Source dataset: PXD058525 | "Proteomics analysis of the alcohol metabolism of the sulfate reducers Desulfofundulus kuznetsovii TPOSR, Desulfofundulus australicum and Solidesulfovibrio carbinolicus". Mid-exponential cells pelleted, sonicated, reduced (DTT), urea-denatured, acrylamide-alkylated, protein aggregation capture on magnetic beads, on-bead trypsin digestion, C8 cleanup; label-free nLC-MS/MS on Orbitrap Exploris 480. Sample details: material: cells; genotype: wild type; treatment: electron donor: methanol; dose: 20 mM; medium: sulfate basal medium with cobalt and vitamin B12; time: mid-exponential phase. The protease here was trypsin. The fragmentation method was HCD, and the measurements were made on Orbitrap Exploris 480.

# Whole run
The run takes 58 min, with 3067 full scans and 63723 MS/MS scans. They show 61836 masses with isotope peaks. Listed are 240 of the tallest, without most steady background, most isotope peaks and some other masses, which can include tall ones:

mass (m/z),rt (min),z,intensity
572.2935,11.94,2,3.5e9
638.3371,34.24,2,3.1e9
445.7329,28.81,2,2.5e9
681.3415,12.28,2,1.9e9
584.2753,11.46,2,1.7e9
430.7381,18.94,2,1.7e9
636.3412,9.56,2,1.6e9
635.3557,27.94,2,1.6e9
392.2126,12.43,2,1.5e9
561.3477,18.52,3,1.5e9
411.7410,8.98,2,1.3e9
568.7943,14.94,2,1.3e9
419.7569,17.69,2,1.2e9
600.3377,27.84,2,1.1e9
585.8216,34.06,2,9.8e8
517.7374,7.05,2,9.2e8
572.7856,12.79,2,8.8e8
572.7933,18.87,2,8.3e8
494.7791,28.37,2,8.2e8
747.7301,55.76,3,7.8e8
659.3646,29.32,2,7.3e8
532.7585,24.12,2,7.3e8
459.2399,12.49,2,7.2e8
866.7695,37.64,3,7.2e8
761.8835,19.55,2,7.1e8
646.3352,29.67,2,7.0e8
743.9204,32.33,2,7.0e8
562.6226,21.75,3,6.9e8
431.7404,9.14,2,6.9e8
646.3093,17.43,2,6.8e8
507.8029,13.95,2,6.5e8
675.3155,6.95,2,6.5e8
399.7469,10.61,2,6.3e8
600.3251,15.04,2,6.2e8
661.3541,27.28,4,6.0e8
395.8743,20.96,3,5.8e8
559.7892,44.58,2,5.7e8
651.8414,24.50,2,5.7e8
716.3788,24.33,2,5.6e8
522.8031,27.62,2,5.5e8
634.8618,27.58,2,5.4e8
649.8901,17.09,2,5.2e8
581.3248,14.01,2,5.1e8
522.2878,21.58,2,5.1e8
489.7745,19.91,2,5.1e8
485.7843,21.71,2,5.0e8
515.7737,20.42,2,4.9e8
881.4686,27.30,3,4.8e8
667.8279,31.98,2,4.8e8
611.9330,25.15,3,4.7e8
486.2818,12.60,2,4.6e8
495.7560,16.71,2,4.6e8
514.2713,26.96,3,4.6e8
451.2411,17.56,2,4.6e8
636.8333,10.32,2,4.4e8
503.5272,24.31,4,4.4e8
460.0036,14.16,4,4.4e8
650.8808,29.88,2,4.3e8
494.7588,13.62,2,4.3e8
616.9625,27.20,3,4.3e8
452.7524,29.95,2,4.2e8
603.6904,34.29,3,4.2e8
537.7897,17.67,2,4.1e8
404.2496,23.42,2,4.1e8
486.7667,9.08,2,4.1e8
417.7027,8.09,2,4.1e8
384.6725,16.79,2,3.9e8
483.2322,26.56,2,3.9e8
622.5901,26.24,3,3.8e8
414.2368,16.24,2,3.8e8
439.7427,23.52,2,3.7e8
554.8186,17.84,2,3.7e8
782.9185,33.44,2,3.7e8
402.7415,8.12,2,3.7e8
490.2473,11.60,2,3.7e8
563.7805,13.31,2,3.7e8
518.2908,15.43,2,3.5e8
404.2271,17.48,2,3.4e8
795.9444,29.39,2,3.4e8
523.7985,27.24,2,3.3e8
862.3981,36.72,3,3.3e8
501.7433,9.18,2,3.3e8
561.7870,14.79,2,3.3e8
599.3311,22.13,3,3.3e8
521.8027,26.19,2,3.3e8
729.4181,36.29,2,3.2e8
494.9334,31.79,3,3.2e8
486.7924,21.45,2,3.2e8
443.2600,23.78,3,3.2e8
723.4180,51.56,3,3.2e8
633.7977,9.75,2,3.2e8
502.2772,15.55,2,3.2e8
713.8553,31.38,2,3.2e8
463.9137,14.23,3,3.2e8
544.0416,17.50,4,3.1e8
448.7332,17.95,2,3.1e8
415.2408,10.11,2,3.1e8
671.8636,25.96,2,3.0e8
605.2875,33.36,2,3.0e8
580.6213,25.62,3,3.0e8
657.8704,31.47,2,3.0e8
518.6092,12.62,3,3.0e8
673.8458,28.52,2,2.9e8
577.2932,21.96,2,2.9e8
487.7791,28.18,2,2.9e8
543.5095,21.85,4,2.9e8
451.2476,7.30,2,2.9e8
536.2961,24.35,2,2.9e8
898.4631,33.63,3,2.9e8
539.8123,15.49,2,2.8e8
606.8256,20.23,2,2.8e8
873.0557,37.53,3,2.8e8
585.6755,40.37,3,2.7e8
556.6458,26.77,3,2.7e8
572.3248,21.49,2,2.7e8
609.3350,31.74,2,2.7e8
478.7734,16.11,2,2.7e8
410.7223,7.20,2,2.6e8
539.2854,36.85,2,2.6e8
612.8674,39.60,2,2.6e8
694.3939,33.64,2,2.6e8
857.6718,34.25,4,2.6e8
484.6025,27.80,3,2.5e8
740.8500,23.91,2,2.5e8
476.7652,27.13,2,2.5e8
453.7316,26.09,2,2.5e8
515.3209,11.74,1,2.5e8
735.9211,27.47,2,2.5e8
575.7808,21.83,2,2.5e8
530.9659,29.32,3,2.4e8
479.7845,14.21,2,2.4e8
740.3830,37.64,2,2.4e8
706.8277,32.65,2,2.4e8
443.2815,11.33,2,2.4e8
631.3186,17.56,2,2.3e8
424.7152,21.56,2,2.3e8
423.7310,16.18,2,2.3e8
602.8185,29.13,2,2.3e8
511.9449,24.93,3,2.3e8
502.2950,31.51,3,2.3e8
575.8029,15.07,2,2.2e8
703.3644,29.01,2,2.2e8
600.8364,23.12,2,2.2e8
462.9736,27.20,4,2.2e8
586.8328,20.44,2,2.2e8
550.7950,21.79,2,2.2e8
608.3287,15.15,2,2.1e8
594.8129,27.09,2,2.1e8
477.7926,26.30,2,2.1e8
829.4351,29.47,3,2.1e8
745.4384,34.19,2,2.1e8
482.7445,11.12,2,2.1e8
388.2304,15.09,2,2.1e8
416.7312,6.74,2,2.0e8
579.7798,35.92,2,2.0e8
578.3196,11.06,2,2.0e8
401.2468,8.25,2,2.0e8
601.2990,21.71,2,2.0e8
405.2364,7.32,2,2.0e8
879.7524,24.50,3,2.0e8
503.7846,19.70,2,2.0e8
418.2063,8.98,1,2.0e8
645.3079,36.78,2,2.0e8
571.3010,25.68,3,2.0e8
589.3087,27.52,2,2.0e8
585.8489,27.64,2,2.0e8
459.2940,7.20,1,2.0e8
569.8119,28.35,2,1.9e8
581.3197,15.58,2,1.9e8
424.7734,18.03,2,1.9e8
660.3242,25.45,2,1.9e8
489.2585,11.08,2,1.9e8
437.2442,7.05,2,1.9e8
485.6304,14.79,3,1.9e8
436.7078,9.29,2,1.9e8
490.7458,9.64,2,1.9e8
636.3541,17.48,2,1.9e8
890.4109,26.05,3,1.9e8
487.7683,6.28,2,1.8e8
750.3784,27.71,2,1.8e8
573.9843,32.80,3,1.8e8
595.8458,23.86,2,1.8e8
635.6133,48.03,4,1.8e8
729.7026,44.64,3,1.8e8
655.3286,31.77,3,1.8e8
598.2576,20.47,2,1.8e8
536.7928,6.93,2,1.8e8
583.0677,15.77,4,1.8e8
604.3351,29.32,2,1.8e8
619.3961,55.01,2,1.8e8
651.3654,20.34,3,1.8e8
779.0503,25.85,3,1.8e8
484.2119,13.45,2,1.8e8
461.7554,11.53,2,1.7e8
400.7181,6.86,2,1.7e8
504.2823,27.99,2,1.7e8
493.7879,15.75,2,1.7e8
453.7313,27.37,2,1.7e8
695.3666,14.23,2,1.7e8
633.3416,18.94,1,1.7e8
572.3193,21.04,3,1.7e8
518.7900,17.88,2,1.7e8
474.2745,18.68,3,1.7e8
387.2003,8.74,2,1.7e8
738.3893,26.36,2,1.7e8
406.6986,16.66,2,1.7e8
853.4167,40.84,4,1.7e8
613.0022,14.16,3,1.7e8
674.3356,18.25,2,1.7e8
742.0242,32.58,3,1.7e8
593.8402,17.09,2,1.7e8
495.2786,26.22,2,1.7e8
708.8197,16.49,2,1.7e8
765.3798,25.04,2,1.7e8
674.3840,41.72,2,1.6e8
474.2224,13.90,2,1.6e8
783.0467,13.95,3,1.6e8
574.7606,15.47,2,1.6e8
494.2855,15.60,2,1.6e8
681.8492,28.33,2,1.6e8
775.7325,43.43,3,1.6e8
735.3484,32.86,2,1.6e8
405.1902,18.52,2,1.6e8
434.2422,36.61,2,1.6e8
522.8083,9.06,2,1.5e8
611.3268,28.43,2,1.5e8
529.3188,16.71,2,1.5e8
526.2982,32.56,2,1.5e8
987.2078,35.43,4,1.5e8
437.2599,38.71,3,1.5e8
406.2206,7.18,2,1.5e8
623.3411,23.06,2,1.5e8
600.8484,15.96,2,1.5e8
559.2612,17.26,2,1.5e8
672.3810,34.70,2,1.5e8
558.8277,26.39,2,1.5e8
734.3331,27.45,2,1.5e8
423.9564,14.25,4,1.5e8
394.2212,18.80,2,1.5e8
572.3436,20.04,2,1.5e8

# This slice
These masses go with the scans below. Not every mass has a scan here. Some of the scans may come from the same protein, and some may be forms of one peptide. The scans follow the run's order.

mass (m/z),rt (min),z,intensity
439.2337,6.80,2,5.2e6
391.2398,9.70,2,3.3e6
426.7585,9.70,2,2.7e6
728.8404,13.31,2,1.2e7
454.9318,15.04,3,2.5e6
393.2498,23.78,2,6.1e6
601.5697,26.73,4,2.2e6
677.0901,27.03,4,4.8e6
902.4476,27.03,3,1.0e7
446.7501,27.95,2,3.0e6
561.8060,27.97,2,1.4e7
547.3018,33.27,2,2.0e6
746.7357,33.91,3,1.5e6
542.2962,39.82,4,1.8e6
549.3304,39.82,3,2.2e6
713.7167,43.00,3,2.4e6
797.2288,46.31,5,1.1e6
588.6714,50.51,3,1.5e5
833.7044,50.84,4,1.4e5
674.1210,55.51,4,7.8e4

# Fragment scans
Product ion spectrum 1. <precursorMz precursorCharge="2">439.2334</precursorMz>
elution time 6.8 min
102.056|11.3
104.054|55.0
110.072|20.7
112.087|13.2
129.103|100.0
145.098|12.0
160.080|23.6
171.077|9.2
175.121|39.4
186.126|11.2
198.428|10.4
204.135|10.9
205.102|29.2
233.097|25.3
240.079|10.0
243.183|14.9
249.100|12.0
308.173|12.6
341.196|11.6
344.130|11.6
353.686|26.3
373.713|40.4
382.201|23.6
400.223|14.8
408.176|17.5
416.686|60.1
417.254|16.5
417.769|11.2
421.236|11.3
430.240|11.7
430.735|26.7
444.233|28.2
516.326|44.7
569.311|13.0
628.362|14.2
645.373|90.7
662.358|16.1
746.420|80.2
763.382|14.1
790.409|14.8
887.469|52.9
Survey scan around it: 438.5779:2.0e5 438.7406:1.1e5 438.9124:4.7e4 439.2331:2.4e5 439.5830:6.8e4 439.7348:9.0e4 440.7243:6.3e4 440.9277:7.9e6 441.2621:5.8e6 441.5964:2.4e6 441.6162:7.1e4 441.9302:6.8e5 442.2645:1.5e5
First choice: MTEVNKR
Certainty: very strong, 99%
From: histidine kinase (C3Y92_05210, A0A4V0YQL0, Solidesulfovibrio carbinolicus)
Labelled peaks: E immonium 102.056, M immonium 104.054, R-NH3 immonium 112.087, y(1) 175.121, a(2) 205.102, b(2) 233.097, b(3)-H2O 344.130, y(6)^2 373.713, y(3) 417.254, y(4) 516.326, y(5) 645.373, y(6) 746.420

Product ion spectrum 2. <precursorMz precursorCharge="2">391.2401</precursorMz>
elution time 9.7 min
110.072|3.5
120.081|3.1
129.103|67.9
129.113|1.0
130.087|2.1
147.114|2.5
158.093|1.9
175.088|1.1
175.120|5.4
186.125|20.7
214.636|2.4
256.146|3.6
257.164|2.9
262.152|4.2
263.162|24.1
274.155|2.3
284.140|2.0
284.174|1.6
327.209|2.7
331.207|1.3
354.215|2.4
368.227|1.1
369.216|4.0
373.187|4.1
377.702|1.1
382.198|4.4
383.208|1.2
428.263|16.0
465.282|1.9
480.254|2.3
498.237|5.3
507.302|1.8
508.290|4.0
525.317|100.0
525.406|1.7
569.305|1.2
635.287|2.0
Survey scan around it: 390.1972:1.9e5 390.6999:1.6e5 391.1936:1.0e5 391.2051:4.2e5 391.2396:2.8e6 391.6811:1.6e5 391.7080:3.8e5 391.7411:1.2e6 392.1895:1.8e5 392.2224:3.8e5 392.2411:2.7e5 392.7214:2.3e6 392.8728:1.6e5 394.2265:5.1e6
First choice: AGKPPVGR
Certainty: very strong, 99%
From: histidine kinase (C3Y92_05210, A0A4V0YQL0, Solidesulfovibrio carbinolicus)
Labelled peaks: R immonium 129.113, y(1)-NH3 158.093, y(1) 175.120, int GK 186.125, y(4)^2 214.636, b(3) 257.164, y(5)^2 263.162, y(6)^2 327.209, y(3) 331.207, b(4) 354.215, y(4) 428.263, y(5)-NH3 508.290, y(5) 525.317

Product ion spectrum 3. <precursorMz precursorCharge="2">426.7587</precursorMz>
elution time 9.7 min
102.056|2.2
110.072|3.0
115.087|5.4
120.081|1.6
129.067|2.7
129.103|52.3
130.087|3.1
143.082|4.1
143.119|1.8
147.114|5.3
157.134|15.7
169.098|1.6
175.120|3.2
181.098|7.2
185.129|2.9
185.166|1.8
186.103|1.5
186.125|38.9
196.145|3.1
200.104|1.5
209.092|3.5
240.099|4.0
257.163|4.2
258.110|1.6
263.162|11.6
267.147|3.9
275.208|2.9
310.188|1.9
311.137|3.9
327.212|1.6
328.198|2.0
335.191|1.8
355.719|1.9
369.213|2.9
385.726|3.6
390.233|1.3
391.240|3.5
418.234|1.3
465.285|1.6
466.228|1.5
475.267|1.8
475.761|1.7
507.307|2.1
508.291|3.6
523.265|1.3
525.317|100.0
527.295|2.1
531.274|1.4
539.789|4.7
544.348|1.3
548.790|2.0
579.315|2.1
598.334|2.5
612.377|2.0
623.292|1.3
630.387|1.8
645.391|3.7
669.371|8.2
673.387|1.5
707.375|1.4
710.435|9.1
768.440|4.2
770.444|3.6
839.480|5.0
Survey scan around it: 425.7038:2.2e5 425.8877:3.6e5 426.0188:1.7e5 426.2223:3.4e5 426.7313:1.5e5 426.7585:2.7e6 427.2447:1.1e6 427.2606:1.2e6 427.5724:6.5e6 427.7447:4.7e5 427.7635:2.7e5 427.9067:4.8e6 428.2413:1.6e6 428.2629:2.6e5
Relative to scan 2, this peptide measures about 71.04 Da heavier. The two peak together, so the shorter may have broken off the longer in the ion source. Recurring here: scan 2's y(1), y(5), y(5)^2 and y(6)^2. Moved by the same mass: that scan's b(3) to 328.198 (b(4) here).
First choice: AAGKPPVGR
Certainty: very strong, 98%
From: histidine kinase (C3Y92_05210, A0A4V0YQL0, Solidesulfovibrio carbinolicus)
Labelled peaks: a(2) 115.087, b(2) 143.082, y(1) 175.120, b(3) 200.104, int AGK 257.163, y(5)^2 263.162, b(4)-H2O 310.188, y(6)^2 327.212, b(4) 328.198, y(7)^2 355.719, y(8)^2 391.240, y(5)-NH3 508.291, y(5) 525.317, y(7) 710.435

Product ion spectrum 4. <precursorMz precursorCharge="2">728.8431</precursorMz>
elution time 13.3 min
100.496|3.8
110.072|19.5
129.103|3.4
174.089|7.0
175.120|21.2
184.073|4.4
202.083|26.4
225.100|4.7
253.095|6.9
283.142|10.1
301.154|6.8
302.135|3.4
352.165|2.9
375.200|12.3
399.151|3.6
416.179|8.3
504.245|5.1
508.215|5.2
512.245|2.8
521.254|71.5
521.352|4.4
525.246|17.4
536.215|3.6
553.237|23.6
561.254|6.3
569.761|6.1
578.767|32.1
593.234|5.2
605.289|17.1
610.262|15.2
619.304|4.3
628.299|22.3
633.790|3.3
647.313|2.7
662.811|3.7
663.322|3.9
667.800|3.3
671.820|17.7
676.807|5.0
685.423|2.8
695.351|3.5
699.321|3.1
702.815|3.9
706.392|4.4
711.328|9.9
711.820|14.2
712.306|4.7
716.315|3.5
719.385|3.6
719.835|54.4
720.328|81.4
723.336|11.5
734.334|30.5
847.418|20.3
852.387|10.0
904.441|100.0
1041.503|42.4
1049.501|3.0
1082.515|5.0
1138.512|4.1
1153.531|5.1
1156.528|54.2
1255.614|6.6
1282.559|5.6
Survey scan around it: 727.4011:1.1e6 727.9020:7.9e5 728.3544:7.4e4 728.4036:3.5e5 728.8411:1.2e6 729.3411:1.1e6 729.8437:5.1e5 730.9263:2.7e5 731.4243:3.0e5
First choice: NSVDHGIETEAER
Certainty: very strong, 99%
From: histidine kinase (C3Y92_05210, A0A4V0YQL0, Solidesulfovibrio carbinolicus)
Labelled peaks: H immonium 110.072, a(2) 174.089, y(1) 175.120, b(2)-H2O 184.073, b(2) 202.083, int DH-CO 225.100, int DH 253.095, b(3)-H2O 283.142, b(3) 301.154, int SVD 302.135, int VDH 352.165, y(3) 375.200, b(4)-NH3 399.151, b(4) 416.179, y(4) 504.245, y(9)-H2O^2 512.245, y(9)^2 521.254, a(5) 525.246, b(5)-NH3 536.215, b(5) 553.237, y(10)-H2O^2 569.761, y(10)^2 578.767, b(6)-NH3 593.234, y(5) 605.289, b(6) 610.262, y(11)-H2O^2 619.304, y(11)^2 628.299, y(12)-H2O^2 662.811, y(12)^2 671.820, a(7) 695.351, y(6)-H2O 716.315, prec-H2O^2 719.835, prec-NH3^2 720.328, b(7) 723.336, y(6) 734.334, y(7) 847.418, b(8) 852.387, y(8) 904.441, y(9) 1041.503, y(10)-H2O 1138.512, b(11) 1153.531, y(10) 1156.528, b(12) 1282.559

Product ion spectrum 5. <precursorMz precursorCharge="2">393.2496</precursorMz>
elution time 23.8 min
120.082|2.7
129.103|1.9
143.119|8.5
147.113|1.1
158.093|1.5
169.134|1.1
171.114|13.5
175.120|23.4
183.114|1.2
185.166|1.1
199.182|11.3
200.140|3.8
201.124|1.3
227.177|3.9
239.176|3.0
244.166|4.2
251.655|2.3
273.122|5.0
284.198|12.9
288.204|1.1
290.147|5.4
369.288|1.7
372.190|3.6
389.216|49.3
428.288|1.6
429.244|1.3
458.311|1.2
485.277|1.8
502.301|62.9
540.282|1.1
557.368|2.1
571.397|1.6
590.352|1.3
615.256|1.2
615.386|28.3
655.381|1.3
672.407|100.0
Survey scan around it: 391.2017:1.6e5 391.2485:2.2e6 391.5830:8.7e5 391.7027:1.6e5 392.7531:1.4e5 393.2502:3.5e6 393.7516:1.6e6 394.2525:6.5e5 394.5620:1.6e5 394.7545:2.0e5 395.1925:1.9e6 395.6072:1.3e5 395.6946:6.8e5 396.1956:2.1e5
First choice: LGLIVDR
Certainty: very strong, 99%
From: histidine kinase (C3Y92_05210, A0A4V0YQL0, Solidesulfovibrio carbinolicus)
Labelled peaks: a(2) 143.119, y(1)-NH3 158.093, b(2) 171.114, y(1) 175.120, int LI-CO 199.182, int LI 227.177, y(4)^2 251.655, y(2)-NH3 273.122, b(3) 284.198, y(2) 290.147, y(3)-NH3 372.190, y(3) 389.216, y(4)-NH3 485.277, y(4) 502.301, y(5) 615.386, y(6)-NH3 655.381, y(6) 672.407

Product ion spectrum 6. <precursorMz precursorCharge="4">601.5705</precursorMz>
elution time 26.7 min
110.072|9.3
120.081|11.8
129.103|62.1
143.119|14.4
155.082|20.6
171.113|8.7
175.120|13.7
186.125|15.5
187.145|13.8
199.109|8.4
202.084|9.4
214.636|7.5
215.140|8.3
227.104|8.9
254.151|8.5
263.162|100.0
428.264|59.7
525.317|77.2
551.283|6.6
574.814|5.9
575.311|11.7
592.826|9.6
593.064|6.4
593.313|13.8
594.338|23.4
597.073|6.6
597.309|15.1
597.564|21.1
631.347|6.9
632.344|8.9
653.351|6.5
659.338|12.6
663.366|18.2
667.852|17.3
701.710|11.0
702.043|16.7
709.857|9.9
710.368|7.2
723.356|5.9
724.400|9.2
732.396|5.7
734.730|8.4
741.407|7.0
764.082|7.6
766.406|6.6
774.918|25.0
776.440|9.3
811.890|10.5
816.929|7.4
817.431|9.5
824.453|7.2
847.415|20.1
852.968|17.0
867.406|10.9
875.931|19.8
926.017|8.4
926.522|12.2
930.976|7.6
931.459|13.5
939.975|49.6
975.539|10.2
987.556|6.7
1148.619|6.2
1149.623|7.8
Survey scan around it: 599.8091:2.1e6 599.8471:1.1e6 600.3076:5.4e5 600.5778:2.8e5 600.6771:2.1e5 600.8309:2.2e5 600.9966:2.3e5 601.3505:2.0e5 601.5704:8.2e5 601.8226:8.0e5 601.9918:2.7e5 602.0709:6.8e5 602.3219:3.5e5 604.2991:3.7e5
Against scan 3, this peptide measures about 1550.75 Da heavier. The peaks in common include scan 3's y(1), y(5) and y(5)^2.
First choice: NSVDHGIETEAERIAAGKPPVGR
Certainty: very strong, 99%
From: histidine kinase (C3Y92_05210, A0A4V0YQL0, Solidesulfovibrio carbinolicus)
Labelled peaks: H immonium 110.072, int GI-CO 143.119, int GI 171.113, y(1) 175.120, int GK 186.125, b(2) 202.084, y(4)^2 214.636, int PVG 254.151, y(5)^2 263.162, y(4) 428.264, y(5) 525.317, prec-H2O^4 597.073, prec-NH3^4 597.309, prec-NH3^4+i 597.564, b(19)^3 659.338, y(19)^3 663.366, y(20)^3 701.710, y(20)^3+i 702.043, y(21)^3 734.730, y(15)^2 776.440, b(15)^2 811.890, b(16)^2 847.415, b(17)-NH3^2 867.406, b(17)^2 875.931, y(18)^2 926.017, y(18)^2+i 926.522, b(18)-H2O^2 930.976, b(18)-NH3^2 931.459, b(18)^2 939.975

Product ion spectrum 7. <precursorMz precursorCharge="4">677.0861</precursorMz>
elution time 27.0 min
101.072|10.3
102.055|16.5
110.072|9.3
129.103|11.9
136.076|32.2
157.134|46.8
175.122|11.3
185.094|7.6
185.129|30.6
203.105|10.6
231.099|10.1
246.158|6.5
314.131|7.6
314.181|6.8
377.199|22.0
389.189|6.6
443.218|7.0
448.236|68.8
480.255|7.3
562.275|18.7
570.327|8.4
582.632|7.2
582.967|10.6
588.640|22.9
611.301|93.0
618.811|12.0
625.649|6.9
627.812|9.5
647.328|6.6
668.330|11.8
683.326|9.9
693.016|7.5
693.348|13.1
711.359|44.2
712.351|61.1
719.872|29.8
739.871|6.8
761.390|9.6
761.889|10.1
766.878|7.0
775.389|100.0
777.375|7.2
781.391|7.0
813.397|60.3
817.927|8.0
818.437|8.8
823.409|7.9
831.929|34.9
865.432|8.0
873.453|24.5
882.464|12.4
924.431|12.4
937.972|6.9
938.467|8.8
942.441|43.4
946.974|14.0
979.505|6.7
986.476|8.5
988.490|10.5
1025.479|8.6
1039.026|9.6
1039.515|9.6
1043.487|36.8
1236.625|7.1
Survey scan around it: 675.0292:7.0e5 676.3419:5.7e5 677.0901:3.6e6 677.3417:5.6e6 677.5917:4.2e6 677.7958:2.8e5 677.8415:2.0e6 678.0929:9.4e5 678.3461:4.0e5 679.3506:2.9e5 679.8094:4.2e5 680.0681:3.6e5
First choice: ALEEGKTEGAHIGQQLTETTYAMAR
Certainty: very strong, 99%
From: histidine kinase (C3Y92_05210, A0A4V0YQL0, Solidesulfovibrio carbinolicus)
Labelled peaks: Q immonium 101.072, E immonium 102.055, H immonium 110.072, Y immonium 136.076, a(2) 157.134, y(1) 175.122, int TT-H2O 185.094, b(2) 185.129, int TT 203.105, int TE 231.099, y(2) 246.158, y(3) 377.199, b(4) 443.218, y(4) 448.236, b(11)^2 562.275, b(17)^3 588.640, y(5) 611.301, b(12)^2 618.811, b(13)^2 647.328, y(19)^3 693.348, b(14)^2 711.359, y(6) 712.351, b(15)-NH3^2 766.878, b(15)^2 775.389, y(7) 813.397, b(16)-NH3^2 823.409, b(16)^2 831.929, b(17)-H2O^2 873.453, b(17)^2 882.464, y(8)-H2O 924.431, b(18)-H2O^2 937.972, b(18)-NH3^2 938.467, y(8) 942.441, b(18)^2 946.974, b(10) 986.476, b(19)-H2O^2 988.490, y(9)-H2O 1025.479, b(20)-H2O^2 1039.026, y(19)^2 1039.515, y(9) 1043.487, b(12) 1236.625

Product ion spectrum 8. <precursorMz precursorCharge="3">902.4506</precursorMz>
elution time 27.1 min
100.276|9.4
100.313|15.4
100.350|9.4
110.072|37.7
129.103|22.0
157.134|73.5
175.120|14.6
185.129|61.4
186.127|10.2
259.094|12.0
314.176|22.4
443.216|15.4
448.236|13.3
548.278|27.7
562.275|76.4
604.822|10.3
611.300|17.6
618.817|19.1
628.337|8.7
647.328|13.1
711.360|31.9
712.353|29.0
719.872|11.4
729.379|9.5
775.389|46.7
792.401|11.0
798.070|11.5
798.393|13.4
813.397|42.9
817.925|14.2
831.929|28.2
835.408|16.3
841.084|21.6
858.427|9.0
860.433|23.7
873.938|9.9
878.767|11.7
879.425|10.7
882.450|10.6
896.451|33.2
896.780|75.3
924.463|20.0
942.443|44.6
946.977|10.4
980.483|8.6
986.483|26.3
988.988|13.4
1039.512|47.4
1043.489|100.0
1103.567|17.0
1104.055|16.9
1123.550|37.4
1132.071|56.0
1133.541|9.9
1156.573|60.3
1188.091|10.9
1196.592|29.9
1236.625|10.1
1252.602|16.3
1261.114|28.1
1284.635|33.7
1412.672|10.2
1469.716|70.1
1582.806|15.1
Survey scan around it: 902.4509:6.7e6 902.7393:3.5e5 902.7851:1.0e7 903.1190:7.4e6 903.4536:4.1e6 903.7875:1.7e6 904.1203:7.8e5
The same neutral mass as scan 7, at another charge and at about the same time. The peaks in common include that scan's y(1), y(4), y(5), y(6), y(7), y(8), y(9) and y(19)^2.
First choice: ALEEGKTEGAHIGQQLTETTYAMAR
Certainty: very strong, 99%
From: histidine kinase (C3Y92_05210, A0A4V0YQL0, Solidesulfovibrio carbinolicus)
Labelled peaks: H immonium 110.072, a(2) 157.134, y(1) 175.120, b(2) 185.129, int EE 259.094, b(3) 314.176, b(4) 443.216, y(4) 448.236, b(11)^2 562.275, y(5) 611.300, b(12)^2 618.817, b(6) 628.337, b(13)^2 647.328, b(14)^2 711.360, y(6) 712.353, b(7) 729.379, b(15)^2 775.389, y(7) 813.397, b(16)^2 831.929, b(8) 858.427, y(15)^2 860.433, b(17)-NH3^2 873.938, y(24)^3 878.767, b(17)^2 882.450, prec-H2O^3 896.451, prec-NH3^3 896.780, y(17)^2 924.463, y(8) 942.443, b(18)^2 946.977, y(18)-NH3^2 980.483, b(10) 986.483, y(18)^2 988.988, y(19)^2 1039.512, y(9) 1043.489, y(20)^2 1103.567, b(11) 1123.550, y(21)^2 1132.071, y(10) 1156.573, y(22)-NH3^2 1188.091, y(22)^2 1196.592, b(12) 1236.625, y(23)-NH3^2 1252.602, y(23)^2 1261.114, y(11) 1284.635, y(13) 1469.716, y(14) 1582.806

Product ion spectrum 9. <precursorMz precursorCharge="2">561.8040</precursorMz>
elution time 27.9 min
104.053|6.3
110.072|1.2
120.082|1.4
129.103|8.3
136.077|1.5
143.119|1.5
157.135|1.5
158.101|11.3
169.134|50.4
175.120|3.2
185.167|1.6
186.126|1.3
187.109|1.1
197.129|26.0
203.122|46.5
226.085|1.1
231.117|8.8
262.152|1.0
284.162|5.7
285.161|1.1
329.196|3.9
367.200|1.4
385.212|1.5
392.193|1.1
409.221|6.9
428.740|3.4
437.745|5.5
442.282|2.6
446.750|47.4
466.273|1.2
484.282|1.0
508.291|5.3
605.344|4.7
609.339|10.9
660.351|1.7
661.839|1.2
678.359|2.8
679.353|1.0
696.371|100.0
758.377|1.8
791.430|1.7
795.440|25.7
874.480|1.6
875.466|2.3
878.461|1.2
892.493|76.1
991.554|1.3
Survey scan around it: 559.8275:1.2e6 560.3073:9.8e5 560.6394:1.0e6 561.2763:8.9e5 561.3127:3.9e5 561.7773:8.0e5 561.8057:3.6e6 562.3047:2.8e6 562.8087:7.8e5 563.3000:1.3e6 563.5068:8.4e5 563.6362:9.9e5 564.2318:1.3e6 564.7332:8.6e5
First choice: MVPVSTVFSR
Certainty: very strong, 99%
From: histidine kinase (C3Y92_05210, A0A4V0YQL0, Solidesulfovibrio carbinolicus)
Labelled peaks: M immonium 104.053, F immonium 120.082, int VP-CO 169.134, y(1) 175.120, int VS 187.109, int VP 197.129, a(2) 203.122, b(2) 231.117, y(2) 262.152, int PVS 284.162, int PVST 385.212, y(3)-NH3 392.193, y(3) 409.221, y(8)-H2O^2 437.745, y(8)^2 446.750, int PVSTV 484.282, y(4) 508.291, y(5) 609.339, y(6)-H2O 678.359, y(6) 696.371, y(7) 795.440, y(8)-H2O 874.480, y(8)-NH3 875.466, y(8) 892.493, y(9) 991.554
Probable co-eluting peptide: ENSWYLPGR [z=2] - y(3) 329.196, y(4) 442.282, y(5) 605.344, y(7) 878.461

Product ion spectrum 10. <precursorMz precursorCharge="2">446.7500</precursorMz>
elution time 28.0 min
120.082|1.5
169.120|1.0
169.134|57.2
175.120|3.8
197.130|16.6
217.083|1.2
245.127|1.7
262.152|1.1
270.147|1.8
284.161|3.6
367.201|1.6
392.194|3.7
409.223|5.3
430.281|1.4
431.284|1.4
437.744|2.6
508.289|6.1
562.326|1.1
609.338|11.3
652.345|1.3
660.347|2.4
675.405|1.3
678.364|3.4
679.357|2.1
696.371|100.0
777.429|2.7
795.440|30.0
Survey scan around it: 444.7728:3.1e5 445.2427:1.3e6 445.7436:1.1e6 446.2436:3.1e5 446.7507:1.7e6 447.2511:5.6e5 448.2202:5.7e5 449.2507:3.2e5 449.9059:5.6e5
Compared with scan 9, the neutral mass is about 230.11 Da lighter. The two peak together, so the shorter may have broken off the longer in the ion source. The peaks in common include that scan's y(1), y(2), y(3), y(4), y(5), y(6) and y(7).
First choice: PVSTVFSR
Certainty: very strong, 99%
From: histidine kinase (C3Y92_05210, A0A4V0YQL0, Solidesulfovibrio carbinolicus)
Labelled peaks: F immonium 120.082, a(2) 169.134, y(1) 175.120, b(2) 197.130, y(2)-NH3 245.127, y(2) 262.152, b(3) 284.161, b(4)-H2O 367.201, y(3)-NH3 392.194, y(3) 409.223, prec-H2O^2 437.744, y(4) 508.289, y(5) 609.338, y(6)-H2O 678.364, y(6) 696.371, y(7)-H2O 777.429, y(7) 795.440

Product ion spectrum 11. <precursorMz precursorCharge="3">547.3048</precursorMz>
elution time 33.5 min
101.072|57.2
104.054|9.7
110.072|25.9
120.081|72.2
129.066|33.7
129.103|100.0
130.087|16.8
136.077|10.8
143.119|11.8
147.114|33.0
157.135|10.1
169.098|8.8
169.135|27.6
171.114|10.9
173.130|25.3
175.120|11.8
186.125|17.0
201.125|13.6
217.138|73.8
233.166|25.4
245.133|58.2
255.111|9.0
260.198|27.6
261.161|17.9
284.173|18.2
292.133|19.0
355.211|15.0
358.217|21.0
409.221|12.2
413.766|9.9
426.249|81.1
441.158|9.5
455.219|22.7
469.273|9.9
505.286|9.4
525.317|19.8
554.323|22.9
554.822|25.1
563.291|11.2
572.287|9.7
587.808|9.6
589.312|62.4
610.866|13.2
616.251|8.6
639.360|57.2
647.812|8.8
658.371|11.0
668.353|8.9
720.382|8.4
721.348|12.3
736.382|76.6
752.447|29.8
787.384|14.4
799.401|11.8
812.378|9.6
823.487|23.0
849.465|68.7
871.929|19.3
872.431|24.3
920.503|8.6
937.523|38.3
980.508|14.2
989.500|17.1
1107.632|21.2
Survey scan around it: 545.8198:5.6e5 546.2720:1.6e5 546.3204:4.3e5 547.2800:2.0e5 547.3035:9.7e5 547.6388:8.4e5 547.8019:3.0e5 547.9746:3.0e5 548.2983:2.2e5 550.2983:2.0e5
First choice: GASGFLGLNAINGLAHK
Certainty: very strong, 99%
From: histidine kinase (C3Y92_05210, A0A4V0YQL0, Solidesulfovibrio carbinolicus)
Labelled peaks: a(2) 101.072, H immonium 110.072, F immonium 120.081, b(2) 129.066, y(1)-H2O 129.103, y(1)-NH3 130.087, y(1) 147.114, b(4)-H2O 255.111, y(2) 284.173, int SGF 292.133, y(3) 355.211, y(9)^2 469.273, y(5) 525.317, y(11)^2 554.323, y(11)^2+i 554.822, b(7)-H2O 572.287, y(12)^2 610.866, y(6) 639.360, y(7) 752.447, y(8) 823.487, y(9)-NH3 920.503, y(9) 937.523, y(11) 1107.632
Probable co-eluting peptide: IMLFYPPGR [z=2] - y(1) 175.120, b(2) 245.133, b(3) 358.217, y(4) 426.249, b(4) 505.286, y(5) 589.312, b(5) 668.353, y(6) 736.382, y(7) 849.465, y(8) 980.508

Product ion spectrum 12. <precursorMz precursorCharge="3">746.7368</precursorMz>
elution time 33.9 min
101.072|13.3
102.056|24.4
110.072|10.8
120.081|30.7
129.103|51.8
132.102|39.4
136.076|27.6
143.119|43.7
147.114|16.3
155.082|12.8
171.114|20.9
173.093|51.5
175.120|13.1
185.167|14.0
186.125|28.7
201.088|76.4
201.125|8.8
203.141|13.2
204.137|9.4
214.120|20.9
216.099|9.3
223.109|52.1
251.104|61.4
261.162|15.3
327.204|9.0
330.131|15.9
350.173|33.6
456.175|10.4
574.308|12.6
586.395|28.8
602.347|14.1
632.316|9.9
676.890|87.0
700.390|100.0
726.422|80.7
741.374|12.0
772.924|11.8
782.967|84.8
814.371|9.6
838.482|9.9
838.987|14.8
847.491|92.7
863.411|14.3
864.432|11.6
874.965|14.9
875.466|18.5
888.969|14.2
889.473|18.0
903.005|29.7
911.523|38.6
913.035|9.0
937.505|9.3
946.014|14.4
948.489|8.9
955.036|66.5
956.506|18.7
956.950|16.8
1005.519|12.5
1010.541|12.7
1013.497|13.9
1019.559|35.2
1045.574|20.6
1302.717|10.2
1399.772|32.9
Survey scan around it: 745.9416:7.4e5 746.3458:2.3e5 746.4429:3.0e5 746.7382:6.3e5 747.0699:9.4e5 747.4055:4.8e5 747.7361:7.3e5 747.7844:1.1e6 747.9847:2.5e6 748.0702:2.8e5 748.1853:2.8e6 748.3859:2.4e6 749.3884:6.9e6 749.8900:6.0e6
First choice: AEESQEIVPIVILQDNERR
Certainty: very strong, 99%
From: histidine kinase (C3Y92_05210, A0A4V0YQL0, Solidesulfovibrio carbinolicus)
Labelled peaks: Q immonium 101.072, E immonium 102.056, a(2) 173.093, y(1) 175.120, b(2) 201.088, int SQ 216.099, b(3) 330.131, y(4) 574.308, y(11)^2 676.890, y(12)^2 726.422, y(13)^2 782.967, y(14)-H2O^2 838.482, y(14)-NH3^2 838.987, y(14)^2 847.491, y(15)-NH3^2 903.005, y(15)^2 911.523, y(16)^2 955.036, y(17)-H2O^2 1010.541, y(17)^2 1019.559

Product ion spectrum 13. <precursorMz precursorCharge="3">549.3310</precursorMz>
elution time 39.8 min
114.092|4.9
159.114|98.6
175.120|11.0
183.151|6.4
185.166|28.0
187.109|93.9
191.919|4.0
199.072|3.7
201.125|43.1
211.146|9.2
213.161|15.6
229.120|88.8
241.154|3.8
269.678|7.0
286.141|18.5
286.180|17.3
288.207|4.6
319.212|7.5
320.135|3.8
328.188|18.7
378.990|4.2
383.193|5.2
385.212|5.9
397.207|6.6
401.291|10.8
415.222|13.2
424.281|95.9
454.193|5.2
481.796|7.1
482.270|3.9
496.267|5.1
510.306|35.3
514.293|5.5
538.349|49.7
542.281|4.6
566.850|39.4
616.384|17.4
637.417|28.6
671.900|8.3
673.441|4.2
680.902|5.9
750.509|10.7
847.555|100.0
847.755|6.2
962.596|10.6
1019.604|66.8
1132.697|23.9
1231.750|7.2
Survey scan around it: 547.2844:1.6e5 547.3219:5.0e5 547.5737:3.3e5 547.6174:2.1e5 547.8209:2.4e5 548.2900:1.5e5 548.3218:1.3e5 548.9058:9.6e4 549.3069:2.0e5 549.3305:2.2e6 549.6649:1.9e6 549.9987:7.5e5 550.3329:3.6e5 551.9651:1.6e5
First choice: SVVEVIGDPLVHLIR
Certainty: very strong, 99%
From: histidine kinase (C3Y92_05210, A0A4V0YQL0, Solidesulfovibrio carbinolicus)
Labelled peaks: a(2) 159.114, y(1) 175.120, int PL-CO 183.151, int VI-CO 185.166, b(2) 187.109, int VE-CO 201.125, int PL 211.146, int VI 213.161, int VE 229.120, y(4)^2 269.678, int IGD 286.141, b(3) 286.180, y(2) 288.207, y(5)^2 319.212, int VVE 328.188, int IGDP 383.193, int VIGD 385.212, b(4)-H2O 397.207, y(3) 401.291, b(4) 415.222, y(7)^2 424.281, y(8)^2 481.796, y(9)^2 510.306, b(5) 514.293, y(4) 538.349, y(10)^2 566.850, y(11)^2 616.384, y(5) 637.417, y(12)-H2O^2 671.900, int PLVHLI 673.441, y(12)^2 680.902, y(6) 750.509, y(7) 847.555, y(8) 962.596, y(9) 1019.604, y(10) 1132.697, y(11) 1231.750

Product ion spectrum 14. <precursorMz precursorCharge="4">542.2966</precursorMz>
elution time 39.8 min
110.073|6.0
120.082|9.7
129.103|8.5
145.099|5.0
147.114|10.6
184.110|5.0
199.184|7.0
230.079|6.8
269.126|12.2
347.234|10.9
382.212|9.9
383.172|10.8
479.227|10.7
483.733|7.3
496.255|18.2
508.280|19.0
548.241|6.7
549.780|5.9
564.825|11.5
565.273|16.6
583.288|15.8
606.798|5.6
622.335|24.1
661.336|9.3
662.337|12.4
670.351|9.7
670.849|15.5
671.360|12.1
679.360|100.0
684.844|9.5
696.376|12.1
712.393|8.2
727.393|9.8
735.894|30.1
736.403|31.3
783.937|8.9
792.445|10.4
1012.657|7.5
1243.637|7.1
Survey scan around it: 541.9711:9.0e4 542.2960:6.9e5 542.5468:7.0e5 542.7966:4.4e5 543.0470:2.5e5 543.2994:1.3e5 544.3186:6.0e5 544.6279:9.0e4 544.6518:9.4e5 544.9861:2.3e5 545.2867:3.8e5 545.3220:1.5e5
First choice: NPGNLSLLNDIFRPMHSLK
Certainty: very strong, 98%
From: histidine kinase (C3Y92_05210, A0A4V0YQL0, Solidesulfovibrio carbinolicus)
Labelled peaks: H immonium 110.073, F immonium 120.082, y(1)-H2O 129.103, y(1) 147.114, a(2) 184.110, int ND 230.079, b(3) 269.126, y(3) 347.234, int PGNL 382.212, b(4) 383.172, b(5)-NH3 479.227, b(5) 496.255, y(8)^2 508.280, y(9)^2 564.825, b(6)-H2O 565.273, b(6) 583.288, y(10)^2 622.335, y(11)-H2O^2 670.351, y(11)-NH3^2 670.849, y(11)^2 679.360, b(7) 696.376, y(6) 712.393, y(12)-NH3^2 727.393, y(12)^2 735.894, y(13)-NH3^2 783.937, y(13)^2 792.445

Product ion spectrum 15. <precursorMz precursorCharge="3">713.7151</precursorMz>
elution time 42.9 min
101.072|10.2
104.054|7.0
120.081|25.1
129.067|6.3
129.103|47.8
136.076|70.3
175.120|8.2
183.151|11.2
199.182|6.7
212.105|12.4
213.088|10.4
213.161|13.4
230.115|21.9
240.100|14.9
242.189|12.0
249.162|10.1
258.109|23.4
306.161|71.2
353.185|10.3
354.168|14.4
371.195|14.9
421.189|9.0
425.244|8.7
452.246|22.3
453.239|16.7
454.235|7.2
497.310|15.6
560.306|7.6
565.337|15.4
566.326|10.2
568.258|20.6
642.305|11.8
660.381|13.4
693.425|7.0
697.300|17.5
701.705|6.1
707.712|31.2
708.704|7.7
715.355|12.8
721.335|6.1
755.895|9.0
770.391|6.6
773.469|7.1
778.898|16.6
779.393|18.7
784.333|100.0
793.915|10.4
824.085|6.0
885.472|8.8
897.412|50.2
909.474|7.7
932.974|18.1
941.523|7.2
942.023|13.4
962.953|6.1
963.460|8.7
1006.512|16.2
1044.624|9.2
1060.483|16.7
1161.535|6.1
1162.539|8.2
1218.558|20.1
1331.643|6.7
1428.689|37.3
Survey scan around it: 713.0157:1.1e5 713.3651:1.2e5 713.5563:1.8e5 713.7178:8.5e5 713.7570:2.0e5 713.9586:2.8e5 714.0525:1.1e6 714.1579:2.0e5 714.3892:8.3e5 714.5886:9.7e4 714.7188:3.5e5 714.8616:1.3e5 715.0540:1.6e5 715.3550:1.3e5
First choice: QEIVIKPLGTYLSEFDMR
Certainty: very strong, 99%
From: histidine kinase (C3Y92_05210, A0A4V0YQL0, Solidesulfovibrio carbinolicus)
Labelled peaks: a(1) 101.072, M immonium 104.054, F immonium 120.081, Y immonium 136.076, y(1) 175.120, int IV 213.161, a(2) 230.115, b(2)-H2O 240.100, int IK 242.189, b(2) 258.109, y(2) 306.161, b(3)-H2O 353.185, b(3)-NH3 354.168, b(3) 371.195, y(3) 421.189, b(4)-NH3 453.239, b(5)-H2O 565.337, b(5)-NH3 566.326, y(4) 568.258, y(5) 697.300, prec-H2O^3 707.712, y(13)-NH3^2 770.391, y(13)^2 778.898, y(13)^2+i 779.393, y(6) 784.333, y(7) 897.412, y(16)^2 941.523, y(16)^2+i 942.023, y(8) 1060.483, y(9) 1161.535, y(9)+i 1162.539, y(10) 1218.558, y(11) 1331.643, y(12) 1428.689

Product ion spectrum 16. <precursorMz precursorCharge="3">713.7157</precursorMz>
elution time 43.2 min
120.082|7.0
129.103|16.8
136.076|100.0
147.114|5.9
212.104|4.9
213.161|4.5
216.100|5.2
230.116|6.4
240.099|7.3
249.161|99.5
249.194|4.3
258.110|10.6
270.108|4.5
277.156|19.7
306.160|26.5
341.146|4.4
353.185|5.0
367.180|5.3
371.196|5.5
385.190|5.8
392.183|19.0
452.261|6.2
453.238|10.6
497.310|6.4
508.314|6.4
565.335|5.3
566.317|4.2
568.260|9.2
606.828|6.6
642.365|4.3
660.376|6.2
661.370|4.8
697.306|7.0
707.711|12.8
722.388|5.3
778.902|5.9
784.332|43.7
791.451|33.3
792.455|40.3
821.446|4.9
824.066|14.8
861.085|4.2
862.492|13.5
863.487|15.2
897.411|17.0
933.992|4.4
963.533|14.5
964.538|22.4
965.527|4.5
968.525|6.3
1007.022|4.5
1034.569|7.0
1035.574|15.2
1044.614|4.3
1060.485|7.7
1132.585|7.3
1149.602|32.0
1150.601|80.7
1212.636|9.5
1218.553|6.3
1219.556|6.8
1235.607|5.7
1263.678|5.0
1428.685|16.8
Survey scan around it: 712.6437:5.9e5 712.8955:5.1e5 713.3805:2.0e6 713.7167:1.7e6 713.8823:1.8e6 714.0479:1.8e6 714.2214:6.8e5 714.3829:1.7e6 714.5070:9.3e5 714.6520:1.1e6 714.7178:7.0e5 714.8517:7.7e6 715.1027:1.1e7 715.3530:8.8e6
Same precursor as scan 15 and at about the same time. Recurring here: that scan's y(4), y(5), y(6), y(7), y(8), y(10), y(12) and y(13)^2.
First choice: QEIVIKPLGTYLSEFDMR
Certainty: very strong, 99%
From: histidine kinase (C3Y92_05210, A0A4V0YQL0, Solidesulfovibrio carbinolicus)
Labelled peaks: F immonium 120.082, Y immonium 136.076, a(2) 230.116, b(2)-H2O 240.099, b(2) 258.110, y(2) 306.160, b(3)-H2O 353.185, b(3) 371.196, b(4)-H2O 452.261, b(4)-NH3 453.238, b(5)-H2O 565.335, b(5)-NH3 566.317, y(4) 568.260, y(5) 697.306, prec-H2O^3 707.711, y(13)^2 778.902, y(6) 784.332, y(7) 897.411, y(8) 1060.485, y(10) 1218.553, y(10)+i 1219.556, y(12) 1428.685
Probable co-eluting peptide: YIDATAPWTLFK [z=2] - y(1) 147.114, b(2) 277.156, b(3) 392.183, y(4) 508.314, y(6) 791.451, y(7) 862.492, y(8) 963.533, y(9) 1034.569, y(10) 1149.602

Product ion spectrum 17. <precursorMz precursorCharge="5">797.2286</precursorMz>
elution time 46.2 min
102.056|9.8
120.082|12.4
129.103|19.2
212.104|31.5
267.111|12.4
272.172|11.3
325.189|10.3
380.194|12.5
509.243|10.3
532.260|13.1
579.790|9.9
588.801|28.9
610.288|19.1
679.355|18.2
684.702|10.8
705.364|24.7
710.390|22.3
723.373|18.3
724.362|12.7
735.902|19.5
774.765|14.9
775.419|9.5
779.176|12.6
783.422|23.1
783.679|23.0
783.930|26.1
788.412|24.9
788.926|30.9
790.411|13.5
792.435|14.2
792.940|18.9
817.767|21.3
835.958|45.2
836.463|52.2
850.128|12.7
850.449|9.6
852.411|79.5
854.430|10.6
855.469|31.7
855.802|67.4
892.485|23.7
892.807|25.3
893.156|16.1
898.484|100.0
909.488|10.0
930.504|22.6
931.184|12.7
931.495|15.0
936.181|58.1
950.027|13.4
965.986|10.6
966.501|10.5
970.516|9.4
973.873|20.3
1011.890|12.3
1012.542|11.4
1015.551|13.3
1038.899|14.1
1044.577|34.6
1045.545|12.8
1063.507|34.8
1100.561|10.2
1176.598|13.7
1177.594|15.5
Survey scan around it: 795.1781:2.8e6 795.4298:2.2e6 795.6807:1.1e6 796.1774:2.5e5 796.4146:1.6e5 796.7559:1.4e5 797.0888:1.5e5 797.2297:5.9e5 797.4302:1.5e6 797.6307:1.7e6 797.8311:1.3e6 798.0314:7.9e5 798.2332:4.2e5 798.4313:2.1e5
Compared with scan 14, the neutral mass is about 1815.95 Da heavier. Shared peaks include scan 14's y(11)^2, y(12)^2 and y(13)^2.
First choice: EHLETIEPNLLELERNPGNLSLLNDIFRPMHSLK
Certainty: very strong, 98%
From: histidine kinase (C3Y92_05210, A0A4V0YQL0, Solidesulfovibrio carbinolicus)
Labelled peaks: a(1) 102.056, F immonium 120.082, y(1)-H2O 129.103, int PN 212.104, b(2) 267.111, int PNL 325.189, b(3) 380.194, b(4) 509.243, b(9)^2 532.260, b(10)-H2O^2 579.790, b(10)^2 588.801, b(5) 610.288, y(11)^2 679.355, y(18)^3 684.702, b(6)-H2O 705.364, b(6) 723.373, y(12)^2 735.902, y(20)^3 774.765, y(13)-H2O^2 783.422, y(13)-NH3^2 783.930, y(13)^2 792.435, y(13)^2+i 792.940, y(21)^3 817.767, y(14)^2 835.958, y(14)^2+i 836.463, b(7) 852.411, y(22)^3 855.469, y(22)^3+i 855.802, y(15)^2 892.485, y(23)^3 898.484, y(24)^3 936.181, b(16)^2 965.986, y(25)^3 973.873, y(26)^3 1011.890, y(8) 1015.551, b(27)^3 1038.899, b(9) 1063.507, b(10) 1176.598, b(10)+i 1177.594

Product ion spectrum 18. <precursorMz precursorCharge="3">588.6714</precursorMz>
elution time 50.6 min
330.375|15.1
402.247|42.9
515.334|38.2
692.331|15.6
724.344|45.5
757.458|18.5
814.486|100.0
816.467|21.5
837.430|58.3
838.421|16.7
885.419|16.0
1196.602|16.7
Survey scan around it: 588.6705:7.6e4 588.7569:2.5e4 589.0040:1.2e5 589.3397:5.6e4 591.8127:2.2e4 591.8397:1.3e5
First choice: LDHLMNLIGELIINR
Certainty: strong, 90%
From: histidine kinase (C3Y92_05210, A0A4V0YQL0, Solidesulfovibrio carbinolicus)
Labelled peaks: y(3) 402.247, y(4) 515.334, b(6) 724.344, y(6) 757.458, y(7) 814.486, b(7) 837.430

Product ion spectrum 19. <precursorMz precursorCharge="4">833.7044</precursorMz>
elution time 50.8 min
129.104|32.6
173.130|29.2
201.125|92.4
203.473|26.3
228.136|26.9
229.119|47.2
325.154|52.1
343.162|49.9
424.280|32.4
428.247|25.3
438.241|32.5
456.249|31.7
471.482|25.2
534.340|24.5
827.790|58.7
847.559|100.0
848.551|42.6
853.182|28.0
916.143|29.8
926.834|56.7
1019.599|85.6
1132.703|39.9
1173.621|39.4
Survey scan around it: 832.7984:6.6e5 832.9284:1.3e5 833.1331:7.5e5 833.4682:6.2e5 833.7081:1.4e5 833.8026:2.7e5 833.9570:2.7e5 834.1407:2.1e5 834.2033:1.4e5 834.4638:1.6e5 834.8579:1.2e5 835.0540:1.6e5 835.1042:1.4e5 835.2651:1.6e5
Relative to scan 13, this peptide measures about 1685.82 Da heavier. The peaks in common include that scan's y(7), y(7)^2, y(9) and y(10).
First choice: EVNLVTEGEETELDKSVVEVIGDPLVHLIR
Certainty: weak, 60%
Other possibilities: another sequence or form, weak, 40%
From: histidine kinase (C3Y92_05210, A0A4V0YQL0, Solidesulfovibrio carbinolicus), if the peptide is right
Labelled peaks: a(2) 201.125, int NL 228.136, b(2) 229.119, b(3)-H2O 325.154, b(3) 343.162, y(7)^2 424.280, b(4)-H2O 438.241, b(4) 456.249, y(7) 847.559, y(9) 1019.599, y(10) 1132.703

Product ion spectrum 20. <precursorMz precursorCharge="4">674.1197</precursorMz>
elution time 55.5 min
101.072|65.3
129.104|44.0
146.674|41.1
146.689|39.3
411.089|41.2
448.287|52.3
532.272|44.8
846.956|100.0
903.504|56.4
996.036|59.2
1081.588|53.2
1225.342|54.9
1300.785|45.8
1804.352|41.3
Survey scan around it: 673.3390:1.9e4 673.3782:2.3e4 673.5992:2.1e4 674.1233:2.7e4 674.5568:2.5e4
First choice: GASGFLGLNAINGLAHKAENILDELR
Certainty: weak, 60%
Other possibilities: another sequence or form, weak, 40%
From: histidine kinase (C3Y92_05210, A0A4V0YQL0, Solidesulfovibrio carbinolicus), if the peptide is right
Labelled peaks: a(2) 101.072, y(4) 532.272, b(18)^2 846.956, y(16)^2 903.504, y(18)^2 996.036, b(22)^2 1081.588

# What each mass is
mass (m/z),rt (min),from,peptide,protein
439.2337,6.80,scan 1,MTEVNKR,histidine kinase (A0A4V0YQL0)
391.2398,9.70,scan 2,AGKPPVGR,histidine kinase (A0A4V0YQL0)
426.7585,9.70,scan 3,AAGKPPVGR,histidine kinase (A0A4V0YQL0)
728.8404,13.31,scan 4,NSVDHGIETEAER,histidine kinase (A0A4V0YQL0)
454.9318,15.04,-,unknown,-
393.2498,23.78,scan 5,LGLIVDR,histidine kinase (A0A4V0YQL0)
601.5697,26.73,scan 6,NSVDHGIETEAERIAAGKPPVGR,histidine kinase (A0A4V0YQL0)
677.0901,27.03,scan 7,ALEEGKTEGAHIGQQLTETTYAMAR,histidine kinase (A0A4V0YQL0)
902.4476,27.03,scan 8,ALEEGKTEGAHIGQQLTETTYAMAR,histidine kinase (A0A4V0YQL0)
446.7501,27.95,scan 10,PVSTVFSR,histidine kinase (A0A4V0YQL0)
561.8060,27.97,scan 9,MVPVSTVFSR,histidine kinase (A0A4V0YQL0)
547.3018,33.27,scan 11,GASGFLGLNAINGLAHK,histidine kinase (A0A4V0YQL0)
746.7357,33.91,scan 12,AEESQEIVPIVILQDNERR,histidine kinase (A0A4V0YQL0)
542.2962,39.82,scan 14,NPGNLSLLNDIFRPMHSLK,histidine kinase (A0A4V0YQL0)
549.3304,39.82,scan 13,SVVEVIGDPLVHLIR,histidine kinase (A0A4V0YQL0)
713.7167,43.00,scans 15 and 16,QEIVIKPLGTYLSEFDMR,histidine kinase (A0A4V0YQL0)
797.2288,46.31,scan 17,EHLETIEPNLLELERNPGNLSLLNDIFRPMHSLK,histidine kinase (A0A4V0YQL0)
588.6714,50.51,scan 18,LDHLMNLIGELIINR,histidine kinase (A0A4V0YQL0)
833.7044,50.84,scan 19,EVNLVTEGEETELDKSVVEVIGDPLVHLIR (uncertain),"histidine kinase (A0A4V0YQL0), if the peptide is right"
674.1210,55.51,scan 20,GASGFLGLNAINGLAHKAENILDELR (uncertain),"histidine kinase (A0A4V0YQL0), if the peptide is right"

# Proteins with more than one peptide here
- Scans 1, 2, 3, 4, 5, 6, 7, 8, 9, 10, 11, 12, 13, 14, 15, 16, 17 and 18: 16 peptides of histidine kinase (C3Y92_05210, A0A4V0YQL0, Solidesulfovibrio carbinolicus). These scans cover residues 20-70, 602-616, 625-649, 663-672, 702-739, 882-888, 912-937 and 942-959 of its 993 residues. Scans 19 and 20 may belong here too.